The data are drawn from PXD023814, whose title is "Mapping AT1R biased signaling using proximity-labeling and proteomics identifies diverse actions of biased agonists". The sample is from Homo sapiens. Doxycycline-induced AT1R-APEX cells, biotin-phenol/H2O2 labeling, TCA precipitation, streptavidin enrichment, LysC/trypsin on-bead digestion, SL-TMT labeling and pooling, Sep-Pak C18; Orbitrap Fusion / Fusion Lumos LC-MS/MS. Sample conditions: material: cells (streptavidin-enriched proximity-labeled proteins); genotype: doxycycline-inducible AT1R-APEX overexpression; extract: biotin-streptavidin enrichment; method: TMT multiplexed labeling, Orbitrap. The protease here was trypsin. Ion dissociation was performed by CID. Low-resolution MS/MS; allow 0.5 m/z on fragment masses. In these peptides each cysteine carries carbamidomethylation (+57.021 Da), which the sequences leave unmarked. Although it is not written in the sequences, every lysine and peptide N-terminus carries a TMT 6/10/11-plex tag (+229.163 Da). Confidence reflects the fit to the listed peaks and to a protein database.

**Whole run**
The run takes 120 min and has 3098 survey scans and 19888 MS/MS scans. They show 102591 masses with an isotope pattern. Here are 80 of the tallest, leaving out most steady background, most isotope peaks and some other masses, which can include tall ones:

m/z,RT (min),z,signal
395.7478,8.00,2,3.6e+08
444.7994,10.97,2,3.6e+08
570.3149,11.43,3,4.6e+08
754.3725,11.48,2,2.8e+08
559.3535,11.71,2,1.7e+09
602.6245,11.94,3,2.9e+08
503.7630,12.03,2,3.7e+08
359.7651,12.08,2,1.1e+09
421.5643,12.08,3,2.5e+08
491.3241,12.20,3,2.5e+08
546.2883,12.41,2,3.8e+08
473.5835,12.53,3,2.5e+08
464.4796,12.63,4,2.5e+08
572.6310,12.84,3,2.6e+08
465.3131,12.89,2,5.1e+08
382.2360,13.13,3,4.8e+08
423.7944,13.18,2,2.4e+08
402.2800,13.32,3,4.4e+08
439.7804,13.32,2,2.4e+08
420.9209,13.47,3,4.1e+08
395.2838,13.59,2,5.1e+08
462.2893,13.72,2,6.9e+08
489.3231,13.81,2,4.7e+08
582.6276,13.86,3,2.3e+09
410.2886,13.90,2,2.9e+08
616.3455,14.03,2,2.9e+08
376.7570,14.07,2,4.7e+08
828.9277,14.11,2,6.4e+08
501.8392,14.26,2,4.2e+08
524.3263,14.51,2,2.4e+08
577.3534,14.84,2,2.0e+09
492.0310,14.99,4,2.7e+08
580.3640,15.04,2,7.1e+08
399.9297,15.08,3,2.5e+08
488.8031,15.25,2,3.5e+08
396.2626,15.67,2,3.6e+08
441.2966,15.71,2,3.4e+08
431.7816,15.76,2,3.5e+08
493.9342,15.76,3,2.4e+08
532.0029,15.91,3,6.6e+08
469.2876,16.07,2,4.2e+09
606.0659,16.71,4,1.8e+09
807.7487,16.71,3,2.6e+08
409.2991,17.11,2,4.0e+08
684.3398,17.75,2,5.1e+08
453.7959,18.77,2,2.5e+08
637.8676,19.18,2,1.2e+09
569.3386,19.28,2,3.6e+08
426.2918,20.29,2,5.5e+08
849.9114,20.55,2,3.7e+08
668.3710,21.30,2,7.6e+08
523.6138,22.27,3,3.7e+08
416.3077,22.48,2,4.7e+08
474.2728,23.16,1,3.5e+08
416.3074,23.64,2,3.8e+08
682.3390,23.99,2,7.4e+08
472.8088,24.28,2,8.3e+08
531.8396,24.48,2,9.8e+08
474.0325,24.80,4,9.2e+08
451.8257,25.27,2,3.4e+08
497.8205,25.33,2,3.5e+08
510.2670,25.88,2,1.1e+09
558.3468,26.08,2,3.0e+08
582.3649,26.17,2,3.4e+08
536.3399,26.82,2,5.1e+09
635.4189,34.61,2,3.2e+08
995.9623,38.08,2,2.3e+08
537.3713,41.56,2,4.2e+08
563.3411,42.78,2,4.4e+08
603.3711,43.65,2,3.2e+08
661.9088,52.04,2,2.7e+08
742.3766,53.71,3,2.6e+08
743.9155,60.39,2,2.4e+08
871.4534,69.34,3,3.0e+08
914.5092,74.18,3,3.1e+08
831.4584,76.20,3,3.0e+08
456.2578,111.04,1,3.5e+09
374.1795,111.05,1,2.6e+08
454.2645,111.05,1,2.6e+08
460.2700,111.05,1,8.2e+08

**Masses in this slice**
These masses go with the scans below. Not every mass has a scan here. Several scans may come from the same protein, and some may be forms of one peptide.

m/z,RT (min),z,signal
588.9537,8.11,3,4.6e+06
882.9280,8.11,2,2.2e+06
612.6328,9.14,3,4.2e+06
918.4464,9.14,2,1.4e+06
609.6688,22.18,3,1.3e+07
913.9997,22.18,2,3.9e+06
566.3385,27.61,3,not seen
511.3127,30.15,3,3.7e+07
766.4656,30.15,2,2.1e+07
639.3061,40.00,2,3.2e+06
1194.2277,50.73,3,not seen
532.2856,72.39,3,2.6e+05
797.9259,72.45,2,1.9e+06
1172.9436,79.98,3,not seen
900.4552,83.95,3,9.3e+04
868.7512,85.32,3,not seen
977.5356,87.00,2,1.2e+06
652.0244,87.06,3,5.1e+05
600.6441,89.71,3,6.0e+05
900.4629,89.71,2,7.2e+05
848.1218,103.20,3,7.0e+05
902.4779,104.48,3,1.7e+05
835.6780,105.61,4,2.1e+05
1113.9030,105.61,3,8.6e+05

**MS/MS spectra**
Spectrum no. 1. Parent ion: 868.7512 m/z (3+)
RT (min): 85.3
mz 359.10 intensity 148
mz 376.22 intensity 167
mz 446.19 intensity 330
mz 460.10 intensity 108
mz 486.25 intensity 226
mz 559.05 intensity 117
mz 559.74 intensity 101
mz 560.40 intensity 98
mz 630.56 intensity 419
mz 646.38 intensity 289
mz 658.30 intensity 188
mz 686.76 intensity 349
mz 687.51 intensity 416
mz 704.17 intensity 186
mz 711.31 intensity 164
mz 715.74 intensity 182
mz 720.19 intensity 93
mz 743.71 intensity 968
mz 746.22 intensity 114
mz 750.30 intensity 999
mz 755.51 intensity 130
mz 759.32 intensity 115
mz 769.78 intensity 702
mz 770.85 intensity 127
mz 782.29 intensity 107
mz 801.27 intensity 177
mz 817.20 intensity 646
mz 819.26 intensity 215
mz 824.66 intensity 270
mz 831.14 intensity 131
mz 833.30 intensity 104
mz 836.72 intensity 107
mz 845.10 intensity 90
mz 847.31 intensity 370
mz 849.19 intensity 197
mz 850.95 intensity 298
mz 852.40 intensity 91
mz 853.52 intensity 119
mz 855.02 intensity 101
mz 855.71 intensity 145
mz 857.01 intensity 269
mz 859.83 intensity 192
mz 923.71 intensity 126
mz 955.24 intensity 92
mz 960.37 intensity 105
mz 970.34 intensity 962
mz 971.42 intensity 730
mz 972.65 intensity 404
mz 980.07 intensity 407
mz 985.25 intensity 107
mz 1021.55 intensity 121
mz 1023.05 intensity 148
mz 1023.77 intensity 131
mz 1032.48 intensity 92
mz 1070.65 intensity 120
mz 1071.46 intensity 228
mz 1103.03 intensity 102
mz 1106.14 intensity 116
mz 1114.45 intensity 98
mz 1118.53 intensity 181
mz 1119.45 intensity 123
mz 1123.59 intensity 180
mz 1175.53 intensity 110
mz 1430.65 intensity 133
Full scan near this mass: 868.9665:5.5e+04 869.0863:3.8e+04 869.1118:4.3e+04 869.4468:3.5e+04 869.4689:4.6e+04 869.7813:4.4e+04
Assignments: y3 359.10 | y4 446.19 | y5 559.05 | y6 646.38 | b4 704.17 | b10-H2O++ 711.31 | b10++ 720.19 | y7 759.32 | b5-H2O 801.27 | b5 819.26 | y14++ 845.10 | b12-H2O++ 857.01 | b13++ 923.71 | b14++ 980.07 | b15++ 1023.77 | b17-H2O++ 1114.45 | b17++ 1123.59
Top candidate: IYVVDPFSECCMDISLSPSR
Chance of being right: 0.90

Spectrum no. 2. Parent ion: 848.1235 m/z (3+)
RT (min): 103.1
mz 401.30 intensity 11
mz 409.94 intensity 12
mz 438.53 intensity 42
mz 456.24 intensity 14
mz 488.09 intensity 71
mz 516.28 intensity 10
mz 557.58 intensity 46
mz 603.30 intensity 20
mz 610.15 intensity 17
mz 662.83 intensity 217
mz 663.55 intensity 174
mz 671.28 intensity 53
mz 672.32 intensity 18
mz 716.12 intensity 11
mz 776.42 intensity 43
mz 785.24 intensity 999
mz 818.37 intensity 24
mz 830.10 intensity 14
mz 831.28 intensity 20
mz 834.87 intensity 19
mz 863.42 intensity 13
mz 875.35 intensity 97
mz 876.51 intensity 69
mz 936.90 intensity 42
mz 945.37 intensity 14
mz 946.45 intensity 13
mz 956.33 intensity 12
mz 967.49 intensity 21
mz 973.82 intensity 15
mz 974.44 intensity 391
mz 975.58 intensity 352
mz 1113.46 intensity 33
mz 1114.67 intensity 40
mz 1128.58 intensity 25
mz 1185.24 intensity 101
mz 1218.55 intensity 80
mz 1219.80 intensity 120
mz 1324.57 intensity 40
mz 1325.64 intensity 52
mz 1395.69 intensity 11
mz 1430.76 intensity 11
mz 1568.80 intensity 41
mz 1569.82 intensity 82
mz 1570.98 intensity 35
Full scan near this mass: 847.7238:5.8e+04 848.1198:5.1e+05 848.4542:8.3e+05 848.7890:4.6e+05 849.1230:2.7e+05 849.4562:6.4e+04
Assignments: y10++ 557.58 | y12++ 662.83 | b4 671.28 | b4 13C 672.32 | y14++ 785.24 | b5 818.37 | b6 875.35 | b6 13C 876.51 | y17++ 936.90 | y8 945.37 | b7 974.44 | y10 1113.46 | b9 1218.55 | y12 1324.57 | y14 1568.80 | a13 1569.82
Top candidate: VNVEFGVPFPNPANDLSDLLR
Chance of being right: 0.99

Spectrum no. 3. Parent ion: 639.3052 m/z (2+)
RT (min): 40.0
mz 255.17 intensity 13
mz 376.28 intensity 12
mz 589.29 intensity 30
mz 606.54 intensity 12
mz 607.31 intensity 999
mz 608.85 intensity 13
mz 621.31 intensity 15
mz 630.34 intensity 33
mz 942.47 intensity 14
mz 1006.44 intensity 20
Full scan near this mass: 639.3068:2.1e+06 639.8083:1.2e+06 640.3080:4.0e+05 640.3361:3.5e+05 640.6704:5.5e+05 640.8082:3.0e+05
Assignments: prec-H2O++ 630.34 | b6 1006.44
Top candidate: GYMM(ox)MFPR
Chance of being right: 0.25
Runners-up: GYMMM(ox)FPR [0.20]; GYM(ox)MMFPR [0.15]

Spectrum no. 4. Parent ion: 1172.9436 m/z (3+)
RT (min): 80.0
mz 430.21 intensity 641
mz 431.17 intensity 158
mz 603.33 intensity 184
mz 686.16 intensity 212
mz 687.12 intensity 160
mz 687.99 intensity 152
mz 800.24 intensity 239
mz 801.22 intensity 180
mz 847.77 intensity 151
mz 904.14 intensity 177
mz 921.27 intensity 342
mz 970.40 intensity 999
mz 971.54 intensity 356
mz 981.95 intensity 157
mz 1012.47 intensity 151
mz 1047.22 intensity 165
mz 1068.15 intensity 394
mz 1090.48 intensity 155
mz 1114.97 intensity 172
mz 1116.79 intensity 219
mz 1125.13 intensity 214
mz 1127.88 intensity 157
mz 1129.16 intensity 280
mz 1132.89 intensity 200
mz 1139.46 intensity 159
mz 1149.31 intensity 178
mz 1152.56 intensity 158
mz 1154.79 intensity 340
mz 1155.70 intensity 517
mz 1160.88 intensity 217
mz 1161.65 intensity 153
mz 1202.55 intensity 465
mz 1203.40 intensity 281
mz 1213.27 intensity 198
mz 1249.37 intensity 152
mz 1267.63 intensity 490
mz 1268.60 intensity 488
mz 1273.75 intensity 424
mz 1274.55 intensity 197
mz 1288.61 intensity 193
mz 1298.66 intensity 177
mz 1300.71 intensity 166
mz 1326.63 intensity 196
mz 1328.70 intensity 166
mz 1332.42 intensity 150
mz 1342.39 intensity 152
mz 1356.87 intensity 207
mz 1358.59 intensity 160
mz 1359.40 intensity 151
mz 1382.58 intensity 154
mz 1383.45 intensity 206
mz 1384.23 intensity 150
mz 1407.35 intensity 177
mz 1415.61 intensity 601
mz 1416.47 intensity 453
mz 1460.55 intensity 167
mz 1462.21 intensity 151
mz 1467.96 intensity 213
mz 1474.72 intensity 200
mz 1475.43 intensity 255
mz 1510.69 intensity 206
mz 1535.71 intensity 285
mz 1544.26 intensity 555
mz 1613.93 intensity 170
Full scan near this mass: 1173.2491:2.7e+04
Assignments: y4 430.21 | y4 13C 431.17 | b6 800.24 | y9 921.27 | b8 970.40 | b8 13C 971.54 | y24++ 1125.13 | b10 1154.79 | y12 1202.55 | y12 13C 1203.40 | b11 1267.63 | b11 13C 1268.60 | y27++ or y13 1273.75 | y29++ 1358.59 | b12 1382.58 | b28++ 1415.61 | b31++ 1544.26
Top candidate: VSTSPVGLPSIDPSGSSPSSSSAPLASFSGIPGTR with an M+1 precursor
Chance of being right: 0.90

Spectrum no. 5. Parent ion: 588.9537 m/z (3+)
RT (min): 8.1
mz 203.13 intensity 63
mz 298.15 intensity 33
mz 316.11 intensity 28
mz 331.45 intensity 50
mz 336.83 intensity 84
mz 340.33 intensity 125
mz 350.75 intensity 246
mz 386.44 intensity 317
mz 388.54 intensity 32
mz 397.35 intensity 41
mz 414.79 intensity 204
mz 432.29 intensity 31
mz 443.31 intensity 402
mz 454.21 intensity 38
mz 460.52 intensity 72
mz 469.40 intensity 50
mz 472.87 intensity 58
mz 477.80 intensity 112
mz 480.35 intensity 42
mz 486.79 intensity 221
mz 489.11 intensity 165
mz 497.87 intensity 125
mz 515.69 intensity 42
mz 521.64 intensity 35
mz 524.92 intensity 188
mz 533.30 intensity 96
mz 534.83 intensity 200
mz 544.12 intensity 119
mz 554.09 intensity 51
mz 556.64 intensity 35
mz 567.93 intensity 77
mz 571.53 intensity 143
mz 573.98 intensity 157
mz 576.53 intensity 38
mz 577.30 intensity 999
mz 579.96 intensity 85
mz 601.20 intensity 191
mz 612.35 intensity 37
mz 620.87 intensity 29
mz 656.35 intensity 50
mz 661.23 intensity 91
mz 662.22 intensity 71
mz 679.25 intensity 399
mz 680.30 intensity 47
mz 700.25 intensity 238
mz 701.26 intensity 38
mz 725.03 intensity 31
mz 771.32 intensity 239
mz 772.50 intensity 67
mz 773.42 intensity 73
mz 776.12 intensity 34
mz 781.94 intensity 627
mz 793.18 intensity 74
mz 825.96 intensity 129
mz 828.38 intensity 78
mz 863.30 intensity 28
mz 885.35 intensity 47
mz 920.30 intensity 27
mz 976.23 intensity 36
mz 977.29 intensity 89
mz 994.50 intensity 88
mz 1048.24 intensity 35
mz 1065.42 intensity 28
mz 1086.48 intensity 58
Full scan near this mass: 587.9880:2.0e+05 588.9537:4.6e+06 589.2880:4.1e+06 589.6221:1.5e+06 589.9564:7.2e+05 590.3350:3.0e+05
Assignments: y2 203.13 | y7++ 340.33 | b5++ 350.75 | b6++ 386.44 | b7++ 414.79 | b8++ 443.31 | y4 454.21 | b9-H2O++ 477.80 | b9++ 486.79 | y11-NH3++ or y11-H2O++ 489.11 | y11++ 497.87 | y12++ 533.30 | b10-H2O++ 534.83 | b10++ 544.12 | b4 601.20 | b12++ 620.87 | b13++ 656.35 | y7-H2O 661.23 | y7 679.25 | y7 13C 680.30 | b5 700.25 | b5 13C 701.26 | b6 771.32 | b6 13C 772.50 | b15++ 781.94 | y8 793.18 | b7 828.38 | y9-NH3 863.30 | b8 885.35 | y10-NH3 920.30 | y11-NH3 977.29 | y12 1065.42 | b10 1086.48
Top candidate: GAQDVAGGSNPGAHNPS
Chance of being right: 0.99

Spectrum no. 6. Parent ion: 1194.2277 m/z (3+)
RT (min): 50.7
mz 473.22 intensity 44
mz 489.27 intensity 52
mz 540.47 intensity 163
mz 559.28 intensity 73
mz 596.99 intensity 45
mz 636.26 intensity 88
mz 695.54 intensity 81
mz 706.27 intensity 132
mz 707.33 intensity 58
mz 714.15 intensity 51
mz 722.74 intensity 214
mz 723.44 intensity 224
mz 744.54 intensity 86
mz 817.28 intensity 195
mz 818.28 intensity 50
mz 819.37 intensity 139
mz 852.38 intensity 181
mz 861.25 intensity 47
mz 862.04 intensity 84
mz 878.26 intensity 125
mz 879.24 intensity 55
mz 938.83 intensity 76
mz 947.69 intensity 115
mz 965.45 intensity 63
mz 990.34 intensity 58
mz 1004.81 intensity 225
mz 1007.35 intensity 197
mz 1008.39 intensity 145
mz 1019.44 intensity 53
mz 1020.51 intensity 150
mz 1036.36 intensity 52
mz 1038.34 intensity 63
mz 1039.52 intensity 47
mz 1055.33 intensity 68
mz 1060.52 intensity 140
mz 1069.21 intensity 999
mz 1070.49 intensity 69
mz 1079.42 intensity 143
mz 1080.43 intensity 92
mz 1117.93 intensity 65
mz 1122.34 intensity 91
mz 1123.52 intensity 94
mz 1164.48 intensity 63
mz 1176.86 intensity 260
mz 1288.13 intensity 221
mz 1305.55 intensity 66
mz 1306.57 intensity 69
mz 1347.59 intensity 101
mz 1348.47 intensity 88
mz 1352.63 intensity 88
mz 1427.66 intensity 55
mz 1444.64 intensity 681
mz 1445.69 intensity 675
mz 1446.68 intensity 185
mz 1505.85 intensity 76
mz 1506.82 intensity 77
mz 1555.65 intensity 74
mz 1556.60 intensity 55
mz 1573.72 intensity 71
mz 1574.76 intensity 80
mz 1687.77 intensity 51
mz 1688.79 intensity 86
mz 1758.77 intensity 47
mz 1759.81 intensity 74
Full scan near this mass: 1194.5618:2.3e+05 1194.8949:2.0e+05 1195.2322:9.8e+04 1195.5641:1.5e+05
Assignments: b7++ 540.47 | y13++ 722.74 | b5 817.28 | b5 13C 818.28 | y8 878.26 | y8 13C 879.24 | b15++ 947.69 | y9-NH3 990.34 | b16++ 1004.81 | y9 1007.35 | y9 13C 1008.39 | y19++ 1038.34 | b17++ 1069.21 | b7 1079.42 | b7 13C 1080.43 | y10 1122.34 | a8 1164.48 | b9 1305.55 | y12 1347.59 | y12 13C 1348.47 | y13-NH3 1427.66 | y13 1444.64 | y13 13C 1445.69 | b11 1505.85 | b11 13C 1506.82 | y14-H2O 1555.65 | y14 1573.72 | b12-H2O 1574.76 | y15 1687.77 | y16 1758.77
Top candidate: RDNSDFDLLTVSETANEPPQDEGNSFNSPR
Chance of being right: 0.99

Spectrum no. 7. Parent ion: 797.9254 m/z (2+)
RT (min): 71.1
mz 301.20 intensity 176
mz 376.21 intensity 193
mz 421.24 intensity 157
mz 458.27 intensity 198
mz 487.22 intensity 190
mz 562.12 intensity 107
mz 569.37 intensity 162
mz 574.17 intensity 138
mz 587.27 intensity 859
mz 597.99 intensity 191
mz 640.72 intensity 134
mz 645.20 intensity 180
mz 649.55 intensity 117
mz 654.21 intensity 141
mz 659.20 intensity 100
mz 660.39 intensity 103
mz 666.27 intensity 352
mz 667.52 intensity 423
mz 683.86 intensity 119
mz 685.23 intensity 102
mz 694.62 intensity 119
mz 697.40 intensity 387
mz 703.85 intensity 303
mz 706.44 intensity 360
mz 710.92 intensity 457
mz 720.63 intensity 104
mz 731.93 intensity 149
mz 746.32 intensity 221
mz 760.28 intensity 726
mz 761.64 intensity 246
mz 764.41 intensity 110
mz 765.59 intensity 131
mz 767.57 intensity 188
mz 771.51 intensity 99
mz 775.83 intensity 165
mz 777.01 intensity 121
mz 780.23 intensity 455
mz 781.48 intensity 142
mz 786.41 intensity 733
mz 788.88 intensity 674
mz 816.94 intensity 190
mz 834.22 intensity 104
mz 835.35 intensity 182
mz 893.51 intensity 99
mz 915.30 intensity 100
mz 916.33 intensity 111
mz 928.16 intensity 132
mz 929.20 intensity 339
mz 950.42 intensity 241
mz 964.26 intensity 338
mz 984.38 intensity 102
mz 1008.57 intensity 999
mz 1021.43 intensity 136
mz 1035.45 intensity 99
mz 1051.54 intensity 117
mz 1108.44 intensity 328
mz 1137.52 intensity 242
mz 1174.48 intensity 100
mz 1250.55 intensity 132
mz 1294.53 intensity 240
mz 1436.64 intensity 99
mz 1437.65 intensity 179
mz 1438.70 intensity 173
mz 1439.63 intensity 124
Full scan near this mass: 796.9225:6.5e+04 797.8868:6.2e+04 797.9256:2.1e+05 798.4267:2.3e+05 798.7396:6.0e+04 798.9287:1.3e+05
Assignments: b1 301.20 | y4 458.27 | b2 487.22 | b3 574.17 | y5 587.27 | b4 645.20 | b5 746.32 | prec-H2O++ 788.88 | b6 893.51 | y8 950.42 | b7 1008.57 | y9 1021.43 | y10 1108.44 | b8 1137.52 | b9 1250.55 | y11 1294.53
Top candidate: AWSATFDELIGR
Chance of being right: 0.99

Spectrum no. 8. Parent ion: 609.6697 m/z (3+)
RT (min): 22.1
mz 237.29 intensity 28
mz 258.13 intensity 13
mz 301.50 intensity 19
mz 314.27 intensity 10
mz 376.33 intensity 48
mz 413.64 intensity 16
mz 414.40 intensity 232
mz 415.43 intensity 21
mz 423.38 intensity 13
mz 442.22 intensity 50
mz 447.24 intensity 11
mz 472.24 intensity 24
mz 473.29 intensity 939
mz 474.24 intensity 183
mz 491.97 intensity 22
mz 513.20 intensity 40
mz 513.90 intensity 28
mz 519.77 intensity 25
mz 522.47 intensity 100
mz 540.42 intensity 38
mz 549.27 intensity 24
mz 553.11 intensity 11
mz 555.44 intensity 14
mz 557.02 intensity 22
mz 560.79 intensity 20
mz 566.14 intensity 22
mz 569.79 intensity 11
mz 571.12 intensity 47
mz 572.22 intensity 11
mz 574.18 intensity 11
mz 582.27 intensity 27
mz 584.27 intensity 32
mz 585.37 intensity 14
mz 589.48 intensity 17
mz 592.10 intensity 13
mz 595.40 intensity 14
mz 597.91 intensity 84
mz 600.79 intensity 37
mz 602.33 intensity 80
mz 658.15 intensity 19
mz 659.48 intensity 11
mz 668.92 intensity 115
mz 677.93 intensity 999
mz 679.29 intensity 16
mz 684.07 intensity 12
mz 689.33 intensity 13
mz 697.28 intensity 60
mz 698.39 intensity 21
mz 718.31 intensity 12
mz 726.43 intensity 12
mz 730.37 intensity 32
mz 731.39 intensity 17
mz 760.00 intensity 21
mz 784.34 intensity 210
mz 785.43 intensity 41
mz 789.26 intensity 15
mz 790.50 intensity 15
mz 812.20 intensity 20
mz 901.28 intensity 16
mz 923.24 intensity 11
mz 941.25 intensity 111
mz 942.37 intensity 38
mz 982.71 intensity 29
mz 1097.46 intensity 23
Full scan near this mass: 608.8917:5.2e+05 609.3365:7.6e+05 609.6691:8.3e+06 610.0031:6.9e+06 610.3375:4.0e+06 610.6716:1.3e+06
Assignments: y2++ 237.29 | y1 376.33 | b2 414.40 | b2 13C 415.43 | y2 473.29 | y2 13C 474.24 | b8++ 491.97 | y7++ 522.47 | b9-H2O++ 540.42 | b9++ 549.27 | b4 582.27 | y3-H2O 584.27 | y3-H2O 13C 585.37 | y3 602.33 | b11-H2O++ 668.92 | b11++ 677.93 | b5 697.28 | b5 13C 698.39 | y4 730.37 | y4 13C 731.39 | b6 784.34 | b6 13C 785.43 | b9 1097.46
Top candidate: AIPADSPTDQEPK
Chance of being right: 0.99

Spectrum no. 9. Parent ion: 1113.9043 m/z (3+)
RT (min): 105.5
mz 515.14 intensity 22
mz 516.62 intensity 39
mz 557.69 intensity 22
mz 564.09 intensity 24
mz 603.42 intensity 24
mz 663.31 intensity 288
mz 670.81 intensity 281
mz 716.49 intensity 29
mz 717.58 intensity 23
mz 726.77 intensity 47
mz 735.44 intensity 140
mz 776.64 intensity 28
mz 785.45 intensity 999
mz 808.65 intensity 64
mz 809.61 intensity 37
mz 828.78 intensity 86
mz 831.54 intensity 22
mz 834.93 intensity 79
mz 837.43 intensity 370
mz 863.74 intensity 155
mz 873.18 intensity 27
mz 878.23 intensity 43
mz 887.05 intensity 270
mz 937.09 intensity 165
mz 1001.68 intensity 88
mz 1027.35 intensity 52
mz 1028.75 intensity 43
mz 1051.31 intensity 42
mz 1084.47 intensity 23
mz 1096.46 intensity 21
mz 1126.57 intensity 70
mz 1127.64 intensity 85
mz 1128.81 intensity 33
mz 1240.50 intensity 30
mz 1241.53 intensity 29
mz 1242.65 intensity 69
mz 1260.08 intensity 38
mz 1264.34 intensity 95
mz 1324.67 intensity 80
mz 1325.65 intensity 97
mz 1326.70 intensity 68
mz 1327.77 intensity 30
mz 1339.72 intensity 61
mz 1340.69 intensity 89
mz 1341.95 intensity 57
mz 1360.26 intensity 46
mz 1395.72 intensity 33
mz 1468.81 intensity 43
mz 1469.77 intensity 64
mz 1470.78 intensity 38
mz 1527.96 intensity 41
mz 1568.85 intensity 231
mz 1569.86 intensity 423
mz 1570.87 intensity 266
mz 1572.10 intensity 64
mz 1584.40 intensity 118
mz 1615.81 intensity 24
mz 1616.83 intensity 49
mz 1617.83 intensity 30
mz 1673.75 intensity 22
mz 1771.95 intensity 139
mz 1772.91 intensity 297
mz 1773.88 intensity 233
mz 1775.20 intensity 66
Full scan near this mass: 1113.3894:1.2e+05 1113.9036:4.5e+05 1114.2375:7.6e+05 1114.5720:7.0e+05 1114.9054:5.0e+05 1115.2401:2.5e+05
Compared with scan 2, this peptide measures about 797.34 Da heavier. Shared peaks include that scan's y12 and y14. Shifted by that mass: that scan's b4 to 1468.81 (b11 here), b5 to 1615.81 (b12 here), b7 to 1771.95 (b14 here).
Assignments: y5 603.42 | b4 663.31 | b10++ 670.81 | y6 716.49 | y7 831.54 | b7 1027.35 | b8 1126.57 | b9 1240.50 | b9 13C 1241.53 | y12 1324.67 | b10 1339.72 | b23-H2O++ 1360.26 | b11 1468.81 | y14 1568.85 | b12 1615.81 | b14 1771.95
Top candidate: QSAFSNYVNVEFGVPFPNPANDLSDLLR
Chance of being right: 0.90

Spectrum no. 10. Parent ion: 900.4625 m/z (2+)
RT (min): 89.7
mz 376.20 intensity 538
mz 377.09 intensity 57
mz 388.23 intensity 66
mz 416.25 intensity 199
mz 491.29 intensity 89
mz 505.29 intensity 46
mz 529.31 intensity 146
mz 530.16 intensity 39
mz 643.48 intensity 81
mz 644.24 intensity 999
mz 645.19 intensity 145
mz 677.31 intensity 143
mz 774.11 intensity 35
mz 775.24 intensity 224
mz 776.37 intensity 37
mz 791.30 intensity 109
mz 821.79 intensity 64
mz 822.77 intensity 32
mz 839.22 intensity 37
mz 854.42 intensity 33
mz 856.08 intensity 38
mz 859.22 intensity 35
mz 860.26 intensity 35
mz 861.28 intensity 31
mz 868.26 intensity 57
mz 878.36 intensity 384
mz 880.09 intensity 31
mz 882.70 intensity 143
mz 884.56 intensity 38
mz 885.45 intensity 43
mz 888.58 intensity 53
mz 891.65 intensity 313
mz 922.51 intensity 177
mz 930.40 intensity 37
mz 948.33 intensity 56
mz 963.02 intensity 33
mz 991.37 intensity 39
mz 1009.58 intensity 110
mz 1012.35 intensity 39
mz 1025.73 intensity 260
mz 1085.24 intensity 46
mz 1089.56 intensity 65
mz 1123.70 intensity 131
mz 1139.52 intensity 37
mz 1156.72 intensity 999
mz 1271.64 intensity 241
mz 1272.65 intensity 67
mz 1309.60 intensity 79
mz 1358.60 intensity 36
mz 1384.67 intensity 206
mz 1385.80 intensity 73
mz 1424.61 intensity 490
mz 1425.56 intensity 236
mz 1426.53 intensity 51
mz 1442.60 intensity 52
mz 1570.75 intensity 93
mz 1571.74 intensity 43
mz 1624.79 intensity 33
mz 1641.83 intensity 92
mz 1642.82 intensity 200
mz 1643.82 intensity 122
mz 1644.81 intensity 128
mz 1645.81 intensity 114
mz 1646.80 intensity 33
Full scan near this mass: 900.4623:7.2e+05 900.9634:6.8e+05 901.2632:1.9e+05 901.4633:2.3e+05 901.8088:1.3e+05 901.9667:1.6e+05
Assignments: y1 376.20 | y1 13C 377.09 | a1 388.23 | b1 416.25 | y2 491.29 | b2 529.31 | b2 13C 530.16 | b3 644.24 | b3 13C 645.19 | y3 677.31 | b4 775.24 | b4 13C 776.37 | y4 791.30 | y5 878.36 | prec-H2O++ 891.65 | b5 922.51 | b6-H2O 991.37 | b6 1009.58 | y6 1025.73 | b7 1123.70 | y7-NH3 1139.52 | y7 1156.72 | y8 1271.64 | y8 13C 1272.65 | b8 1309.60 | y9 1384.67 | y9 13C 1385.80 | b9 1424.61 | b9 13C 1425.56
Top candidate: WLDMFSNWDK
Chance of being right: 0.99

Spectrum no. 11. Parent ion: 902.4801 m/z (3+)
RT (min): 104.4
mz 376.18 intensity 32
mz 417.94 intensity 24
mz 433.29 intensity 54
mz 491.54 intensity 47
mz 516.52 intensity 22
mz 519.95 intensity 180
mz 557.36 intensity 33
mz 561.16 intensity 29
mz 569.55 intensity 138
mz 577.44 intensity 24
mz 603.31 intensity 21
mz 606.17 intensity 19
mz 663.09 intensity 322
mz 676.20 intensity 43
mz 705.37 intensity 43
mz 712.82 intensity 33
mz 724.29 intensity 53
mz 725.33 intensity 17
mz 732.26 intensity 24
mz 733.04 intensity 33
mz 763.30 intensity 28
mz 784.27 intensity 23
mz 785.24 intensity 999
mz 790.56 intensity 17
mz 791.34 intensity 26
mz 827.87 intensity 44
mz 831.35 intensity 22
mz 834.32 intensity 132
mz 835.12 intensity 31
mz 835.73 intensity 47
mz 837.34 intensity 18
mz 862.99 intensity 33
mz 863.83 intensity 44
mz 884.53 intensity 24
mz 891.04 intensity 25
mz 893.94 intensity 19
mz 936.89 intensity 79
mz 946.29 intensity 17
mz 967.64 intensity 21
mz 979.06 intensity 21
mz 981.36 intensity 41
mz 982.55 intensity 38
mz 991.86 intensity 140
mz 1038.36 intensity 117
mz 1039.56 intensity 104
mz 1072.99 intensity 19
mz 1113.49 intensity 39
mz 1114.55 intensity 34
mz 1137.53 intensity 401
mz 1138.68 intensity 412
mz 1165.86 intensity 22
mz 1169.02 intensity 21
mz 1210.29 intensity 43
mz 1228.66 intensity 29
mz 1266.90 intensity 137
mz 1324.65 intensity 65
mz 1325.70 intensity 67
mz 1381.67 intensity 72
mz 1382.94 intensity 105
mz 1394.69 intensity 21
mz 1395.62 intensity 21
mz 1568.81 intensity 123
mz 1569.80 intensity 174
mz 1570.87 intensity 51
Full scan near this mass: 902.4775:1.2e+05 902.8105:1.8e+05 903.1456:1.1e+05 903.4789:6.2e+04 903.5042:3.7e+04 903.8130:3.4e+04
Relative to scan 2, this peptide measures about 163.07 Da heavier. Shared peaks include scan 2's y10, y10++, y12, y12++, y14 and y14++. Shifted by that mass: scan 2's b5 to 981.36 (b6 here), b6 to 1038.36 (b7 here), b7 to 1137.53 (b8 here), b9 to 1381.67 (b10 here).
Assignments: b7++ 519.95 | y10++ 557.36 | b8++ 569.55 | y5 603.31 | y12++ 663.09 | b4 705.37 | y14++ 785.24 | y7 831.35 | b5 or y15++ 834.32 | y16++ 862.99 | b6 981.36 | y18-H2O++ 991.86 | b7 1038.36 | y10 1113.49 | y10 13C 1114.55 | b8 1137.53 | y12 1324.65 | y12 13C 1325.70 | b10 1381.67 | y14 1568.81
Top candidate: YVNVEFGVPFPNPANDLSDLLR
Chance of being right: 0.99

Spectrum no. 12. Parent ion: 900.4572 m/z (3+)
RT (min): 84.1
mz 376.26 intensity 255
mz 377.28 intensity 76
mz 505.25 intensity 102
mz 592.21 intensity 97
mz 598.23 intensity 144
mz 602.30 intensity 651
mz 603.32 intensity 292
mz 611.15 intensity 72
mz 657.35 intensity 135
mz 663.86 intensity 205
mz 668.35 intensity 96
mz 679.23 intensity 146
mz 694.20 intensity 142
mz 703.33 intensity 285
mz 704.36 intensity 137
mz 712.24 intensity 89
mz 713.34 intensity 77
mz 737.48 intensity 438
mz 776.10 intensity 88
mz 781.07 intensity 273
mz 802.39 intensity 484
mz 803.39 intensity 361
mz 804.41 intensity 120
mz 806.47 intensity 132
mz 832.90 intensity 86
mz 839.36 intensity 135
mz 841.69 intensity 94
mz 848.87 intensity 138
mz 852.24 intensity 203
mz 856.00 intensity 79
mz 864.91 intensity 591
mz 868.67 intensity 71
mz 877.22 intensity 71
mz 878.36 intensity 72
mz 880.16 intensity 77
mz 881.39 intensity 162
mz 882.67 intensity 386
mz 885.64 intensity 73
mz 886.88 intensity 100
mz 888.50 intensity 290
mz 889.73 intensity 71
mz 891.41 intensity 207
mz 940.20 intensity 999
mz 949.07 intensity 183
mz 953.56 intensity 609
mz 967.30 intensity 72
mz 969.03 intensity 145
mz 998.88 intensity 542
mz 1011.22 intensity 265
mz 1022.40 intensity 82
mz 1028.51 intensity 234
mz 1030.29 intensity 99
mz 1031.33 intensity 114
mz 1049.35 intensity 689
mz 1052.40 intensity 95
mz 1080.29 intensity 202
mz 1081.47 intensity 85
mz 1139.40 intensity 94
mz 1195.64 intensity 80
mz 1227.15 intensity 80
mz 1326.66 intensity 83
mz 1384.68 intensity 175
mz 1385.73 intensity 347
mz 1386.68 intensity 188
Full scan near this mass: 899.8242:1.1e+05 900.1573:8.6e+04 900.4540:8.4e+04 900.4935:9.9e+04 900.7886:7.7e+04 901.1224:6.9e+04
Assignments: y1 376.26 | y1 13C 377.28 | y2 505.25 | y3 592.21 | b10++ 663.86 | b4 668.35 | y4 679.23 | b11++ 737.48 | b5 or b12++ 781.07 | y5 839.36 | b6 852.24 | b14-H2O++ 864.91 | y6 953.56 | b7 967.30 | b16++ 1011.22 | y7 1052.40 | b8 1080.29 | b8 13C 1081.47 | y8 1139.40 | b10 1326.66
Top candidate: NPLNLADLDMFSSVNCSSEK
Chance of being right: 0.99

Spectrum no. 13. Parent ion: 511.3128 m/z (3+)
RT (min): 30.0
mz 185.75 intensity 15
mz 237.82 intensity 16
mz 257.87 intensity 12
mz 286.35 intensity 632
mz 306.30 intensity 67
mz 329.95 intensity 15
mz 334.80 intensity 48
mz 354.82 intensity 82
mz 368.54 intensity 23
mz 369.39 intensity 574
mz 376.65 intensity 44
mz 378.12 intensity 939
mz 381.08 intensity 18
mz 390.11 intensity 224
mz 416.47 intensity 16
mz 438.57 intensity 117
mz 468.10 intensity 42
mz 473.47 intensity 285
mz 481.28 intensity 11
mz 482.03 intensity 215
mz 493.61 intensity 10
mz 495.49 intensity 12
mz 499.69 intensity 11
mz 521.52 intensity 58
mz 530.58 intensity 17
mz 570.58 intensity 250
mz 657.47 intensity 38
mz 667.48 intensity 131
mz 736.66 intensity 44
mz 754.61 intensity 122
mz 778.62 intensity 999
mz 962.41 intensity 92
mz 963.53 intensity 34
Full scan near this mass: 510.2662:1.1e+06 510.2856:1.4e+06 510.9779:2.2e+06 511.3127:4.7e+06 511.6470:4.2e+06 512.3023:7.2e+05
Assignments: y5++ 378.12 | b6++ 390.11 | b7++ 438.57 | y2 473.47 | b8++ 482.03 | b9-H2O++ 521.52 | y3 570.58 | y4 657.47 | y5-H2O 736.66 | y5 754.61 | b6 778.62 | b8 962.41 | b8 13C 963.53
Top candidate: VSPPPAPSPPK
Chance of being right: 0.99

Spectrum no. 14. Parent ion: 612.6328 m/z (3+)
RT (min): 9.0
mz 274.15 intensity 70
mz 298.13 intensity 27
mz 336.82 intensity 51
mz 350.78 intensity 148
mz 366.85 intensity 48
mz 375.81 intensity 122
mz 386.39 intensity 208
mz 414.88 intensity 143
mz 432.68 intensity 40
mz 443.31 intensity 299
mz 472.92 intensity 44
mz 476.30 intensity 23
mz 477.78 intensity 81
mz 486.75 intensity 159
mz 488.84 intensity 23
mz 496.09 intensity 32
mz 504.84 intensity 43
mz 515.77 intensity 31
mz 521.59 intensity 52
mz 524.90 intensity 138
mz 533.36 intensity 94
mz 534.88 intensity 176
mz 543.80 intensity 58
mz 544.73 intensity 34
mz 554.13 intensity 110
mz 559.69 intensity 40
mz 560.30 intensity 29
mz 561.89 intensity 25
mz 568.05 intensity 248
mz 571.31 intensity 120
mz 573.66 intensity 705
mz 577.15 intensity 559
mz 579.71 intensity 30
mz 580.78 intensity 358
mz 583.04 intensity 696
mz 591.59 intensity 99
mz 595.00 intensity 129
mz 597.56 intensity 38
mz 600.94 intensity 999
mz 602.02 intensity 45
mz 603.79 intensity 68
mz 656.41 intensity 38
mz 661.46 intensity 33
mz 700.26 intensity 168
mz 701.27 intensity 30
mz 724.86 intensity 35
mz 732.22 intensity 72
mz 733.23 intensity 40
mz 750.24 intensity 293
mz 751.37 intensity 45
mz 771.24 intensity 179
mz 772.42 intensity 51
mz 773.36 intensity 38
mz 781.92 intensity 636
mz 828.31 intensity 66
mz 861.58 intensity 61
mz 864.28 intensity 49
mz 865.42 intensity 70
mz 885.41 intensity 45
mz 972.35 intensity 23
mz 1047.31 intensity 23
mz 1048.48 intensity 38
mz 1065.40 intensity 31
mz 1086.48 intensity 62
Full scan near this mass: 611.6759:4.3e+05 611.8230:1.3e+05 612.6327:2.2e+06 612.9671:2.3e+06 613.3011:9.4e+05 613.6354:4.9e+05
Relative to scan 5, this peptide measures about 71.04 Da heavier. The peaks in common include that scan's b7, b7++, b8, b8++, b9++, b10, b10++ and b15++. Moved by the same mass, divided by the ion's charge: scan 5's y2 to 274.15 (y3 here), y7 to 750.24 (y8 here), y7++ to 375.81 (y8++ here), y8 to 864.28 (y9 here), y11++ to 533.36 (y12++ here).
Assignments: y3 274.15 | b5++ 350.78 | y8++ 375.81 | b7++ 414.88 | y9++ 432.68 | b8++ 443.31 | y10++ 476.30 | b9-H2O++ 477.78 | b9++ 486.75 | y11++ 504.84 | y5 or y12-NH3++ 524.90 | y12++ 533.36 | b10-H2O++ 534.88 | b10++ 543.80 | b11-H2O++ or b4-H2O 583.04 | b4 600.94 | b4 13C 602.02 | b5 700.26 | b5 13C 701.27 | b14++ 724.86 | y8-H2O 732.22 | y8 750.24 | y8 13C 751.37 | b6 771.24 | b6 13C 772.42 | b15++ 781.92 | b7 828.31 | y9 864.28 | b8 885.41 | b9 972.35 | y12 1065.40 | b10 1086.48
Top candidate: GAQDVAGGSNPGAHNPSA
Chance of being right: 0.99

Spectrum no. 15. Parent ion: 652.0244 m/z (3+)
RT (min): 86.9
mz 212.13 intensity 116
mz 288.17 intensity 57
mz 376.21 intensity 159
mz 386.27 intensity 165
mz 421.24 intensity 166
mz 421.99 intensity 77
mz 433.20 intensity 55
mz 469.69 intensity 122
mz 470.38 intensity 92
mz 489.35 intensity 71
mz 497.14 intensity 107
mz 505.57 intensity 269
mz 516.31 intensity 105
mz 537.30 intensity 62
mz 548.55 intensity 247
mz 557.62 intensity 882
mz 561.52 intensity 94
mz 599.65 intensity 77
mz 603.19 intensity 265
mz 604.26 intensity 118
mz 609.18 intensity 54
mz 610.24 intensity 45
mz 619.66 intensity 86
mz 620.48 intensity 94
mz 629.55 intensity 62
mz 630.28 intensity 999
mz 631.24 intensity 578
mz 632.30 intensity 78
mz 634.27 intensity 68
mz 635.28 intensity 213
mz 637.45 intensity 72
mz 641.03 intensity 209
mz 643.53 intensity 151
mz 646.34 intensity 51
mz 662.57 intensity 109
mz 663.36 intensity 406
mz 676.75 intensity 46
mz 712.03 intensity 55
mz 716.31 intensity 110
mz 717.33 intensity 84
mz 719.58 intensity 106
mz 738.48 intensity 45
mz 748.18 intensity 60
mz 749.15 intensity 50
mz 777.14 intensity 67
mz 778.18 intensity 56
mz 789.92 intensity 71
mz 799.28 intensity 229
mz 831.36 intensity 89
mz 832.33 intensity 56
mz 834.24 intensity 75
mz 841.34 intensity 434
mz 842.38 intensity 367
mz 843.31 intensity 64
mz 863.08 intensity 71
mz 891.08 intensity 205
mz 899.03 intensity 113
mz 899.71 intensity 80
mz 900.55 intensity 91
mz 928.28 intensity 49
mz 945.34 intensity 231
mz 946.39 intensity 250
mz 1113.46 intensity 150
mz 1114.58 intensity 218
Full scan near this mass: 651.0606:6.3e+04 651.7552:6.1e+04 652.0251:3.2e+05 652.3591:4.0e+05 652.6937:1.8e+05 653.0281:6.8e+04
Relative to scan 2, the neutral mass is about 588.30 Da lighter. The peaks in common include that scan's y8, y10, y10++ and y12++. Shifted by that mass: that scan's b7 to 386.27 (b2 here), b9 to 630.28 (b4 here).
Assignments: y2 288.17 | b2 386.27 | b6++ 421.24 | b7++ 469.69 | b8++ 505.57 | y4 516.31 | y10++ 557.62 | y5 603.19 | y5 13C 604.26 | b10++ 619.66 | b4 630.28 | y12++ 662.57 | y6 716.31 | y7 831.36 | y7 13C 832.33 | b6 841.34 | y8 945.34 | y10 1113.46
Top candidate: GVPFPNPANDLSDLLR
Chance of being right: 0.99

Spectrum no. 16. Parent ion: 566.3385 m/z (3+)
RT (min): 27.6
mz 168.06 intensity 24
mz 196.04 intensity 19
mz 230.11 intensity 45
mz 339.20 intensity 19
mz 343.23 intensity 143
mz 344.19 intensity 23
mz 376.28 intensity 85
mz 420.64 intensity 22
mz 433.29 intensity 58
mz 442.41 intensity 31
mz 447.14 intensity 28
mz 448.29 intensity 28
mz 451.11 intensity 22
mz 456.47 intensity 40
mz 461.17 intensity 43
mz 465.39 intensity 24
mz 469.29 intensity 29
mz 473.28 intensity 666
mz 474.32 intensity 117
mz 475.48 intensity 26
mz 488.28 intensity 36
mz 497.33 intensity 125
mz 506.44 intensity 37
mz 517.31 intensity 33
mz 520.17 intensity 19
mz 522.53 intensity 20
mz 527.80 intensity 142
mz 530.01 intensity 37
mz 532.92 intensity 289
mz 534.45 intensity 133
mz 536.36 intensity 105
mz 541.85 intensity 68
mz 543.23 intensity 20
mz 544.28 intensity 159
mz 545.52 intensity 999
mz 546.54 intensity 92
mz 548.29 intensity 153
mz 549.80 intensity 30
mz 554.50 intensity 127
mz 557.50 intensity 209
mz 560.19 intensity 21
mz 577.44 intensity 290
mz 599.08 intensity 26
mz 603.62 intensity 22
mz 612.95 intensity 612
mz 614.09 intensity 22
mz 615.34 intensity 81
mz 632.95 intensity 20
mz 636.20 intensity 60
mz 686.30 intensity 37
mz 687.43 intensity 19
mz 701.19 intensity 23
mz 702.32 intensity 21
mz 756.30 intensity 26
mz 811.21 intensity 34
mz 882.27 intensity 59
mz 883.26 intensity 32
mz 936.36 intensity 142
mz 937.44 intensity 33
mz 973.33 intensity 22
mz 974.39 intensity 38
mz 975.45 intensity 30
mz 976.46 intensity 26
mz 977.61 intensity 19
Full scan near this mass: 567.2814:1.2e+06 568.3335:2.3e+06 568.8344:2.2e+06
Assignments: b1 343.23 | y1 376.28 | a3 469.29 | y2 473.28 | y2 13C 474.32 | b3 497.33 | b8++ 506.44 | b9-H2O++ 532.92 | b9++ 541.85 | y3 544.28 | b10++ 577.44 | b11++ 612.95 | y4 615.34
Top candidate: IPGPSQTTAAAPK
Chance of being right: 0.99

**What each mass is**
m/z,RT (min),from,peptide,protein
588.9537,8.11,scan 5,GAQDVAGGSNPGAHNPS,IRS4
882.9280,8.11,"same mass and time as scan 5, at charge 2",GAQDVAGGSNPGAHNPS,IRS4
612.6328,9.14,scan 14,GAQDVAGGSNPGAHNPSA,IRS4
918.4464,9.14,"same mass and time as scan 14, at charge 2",GAQDVAGGSNPGAHNPSA,IRS4
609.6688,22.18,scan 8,AIPADSPTDQEPK,FLVCR1
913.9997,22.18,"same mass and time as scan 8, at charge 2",AIPADSPTDQEPK,FLVCR1
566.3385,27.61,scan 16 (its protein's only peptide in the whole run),IPGPSQTTAAAPK,DIP2A (rests on one peptide)
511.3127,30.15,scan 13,VSPPPAPSPPK,IRS4
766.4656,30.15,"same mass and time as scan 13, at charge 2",VSPPPAPSPPK,IRS4
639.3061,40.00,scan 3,GYMM(ox)MFPR (only a guess),"IRS4, if the peptide is right"
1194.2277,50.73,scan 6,RDNSDFDLLTVSETANEPPQDEGNSFNSPR,EIF3D
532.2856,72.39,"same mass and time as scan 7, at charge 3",AWSATFDELIGR,SLC7A1
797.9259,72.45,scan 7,AWSATFDELIGR,SLC7A1
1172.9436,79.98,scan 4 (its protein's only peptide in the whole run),VSTSPVGLPSIDPSGSSPSSSSAPLASFSGIPGTR with an M+1 precursor,ANKHD1 (rests on one peptide)
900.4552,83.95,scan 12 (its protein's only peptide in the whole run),NPLNLADLDMFSSVNCSSEK,SYNRG (rests on one peptide)
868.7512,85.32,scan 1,IYVVDPFSECCMDISLSPSR,IRS4
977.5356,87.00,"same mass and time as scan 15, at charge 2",GVPFPNPANDLSDLLR,IRS4
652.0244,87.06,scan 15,GVPFPNPANDLSDLLR,IRS4
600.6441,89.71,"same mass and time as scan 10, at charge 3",WLDMFSNWDK,TBC1D10B
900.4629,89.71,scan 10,WLDMFSNWDK,TBC1D10B
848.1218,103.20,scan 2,VNVEFGVPFPNPANDLSDLLR,IRS4
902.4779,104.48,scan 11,YVNVEFGVPFPNPANDLSDLLR,IRS4
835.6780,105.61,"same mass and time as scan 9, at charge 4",QSAFSNYVNVEFGVPFPNPANDLSDLLR,IRS4
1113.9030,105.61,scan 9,QSAFSNYVNVEFGVPFPNPANDLSDLLR,IRS4

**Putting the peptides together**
- Scans 1, 2, 5, 9, 11, 13, 14 and 15: 8 peptides of Insulin receptor substrate 4 (IRS4, O14654). These scans cover residues 750-760, 953-980, 1045-1064 and 1177-1194 of its 1257 residues. Scan 3 may belong here too.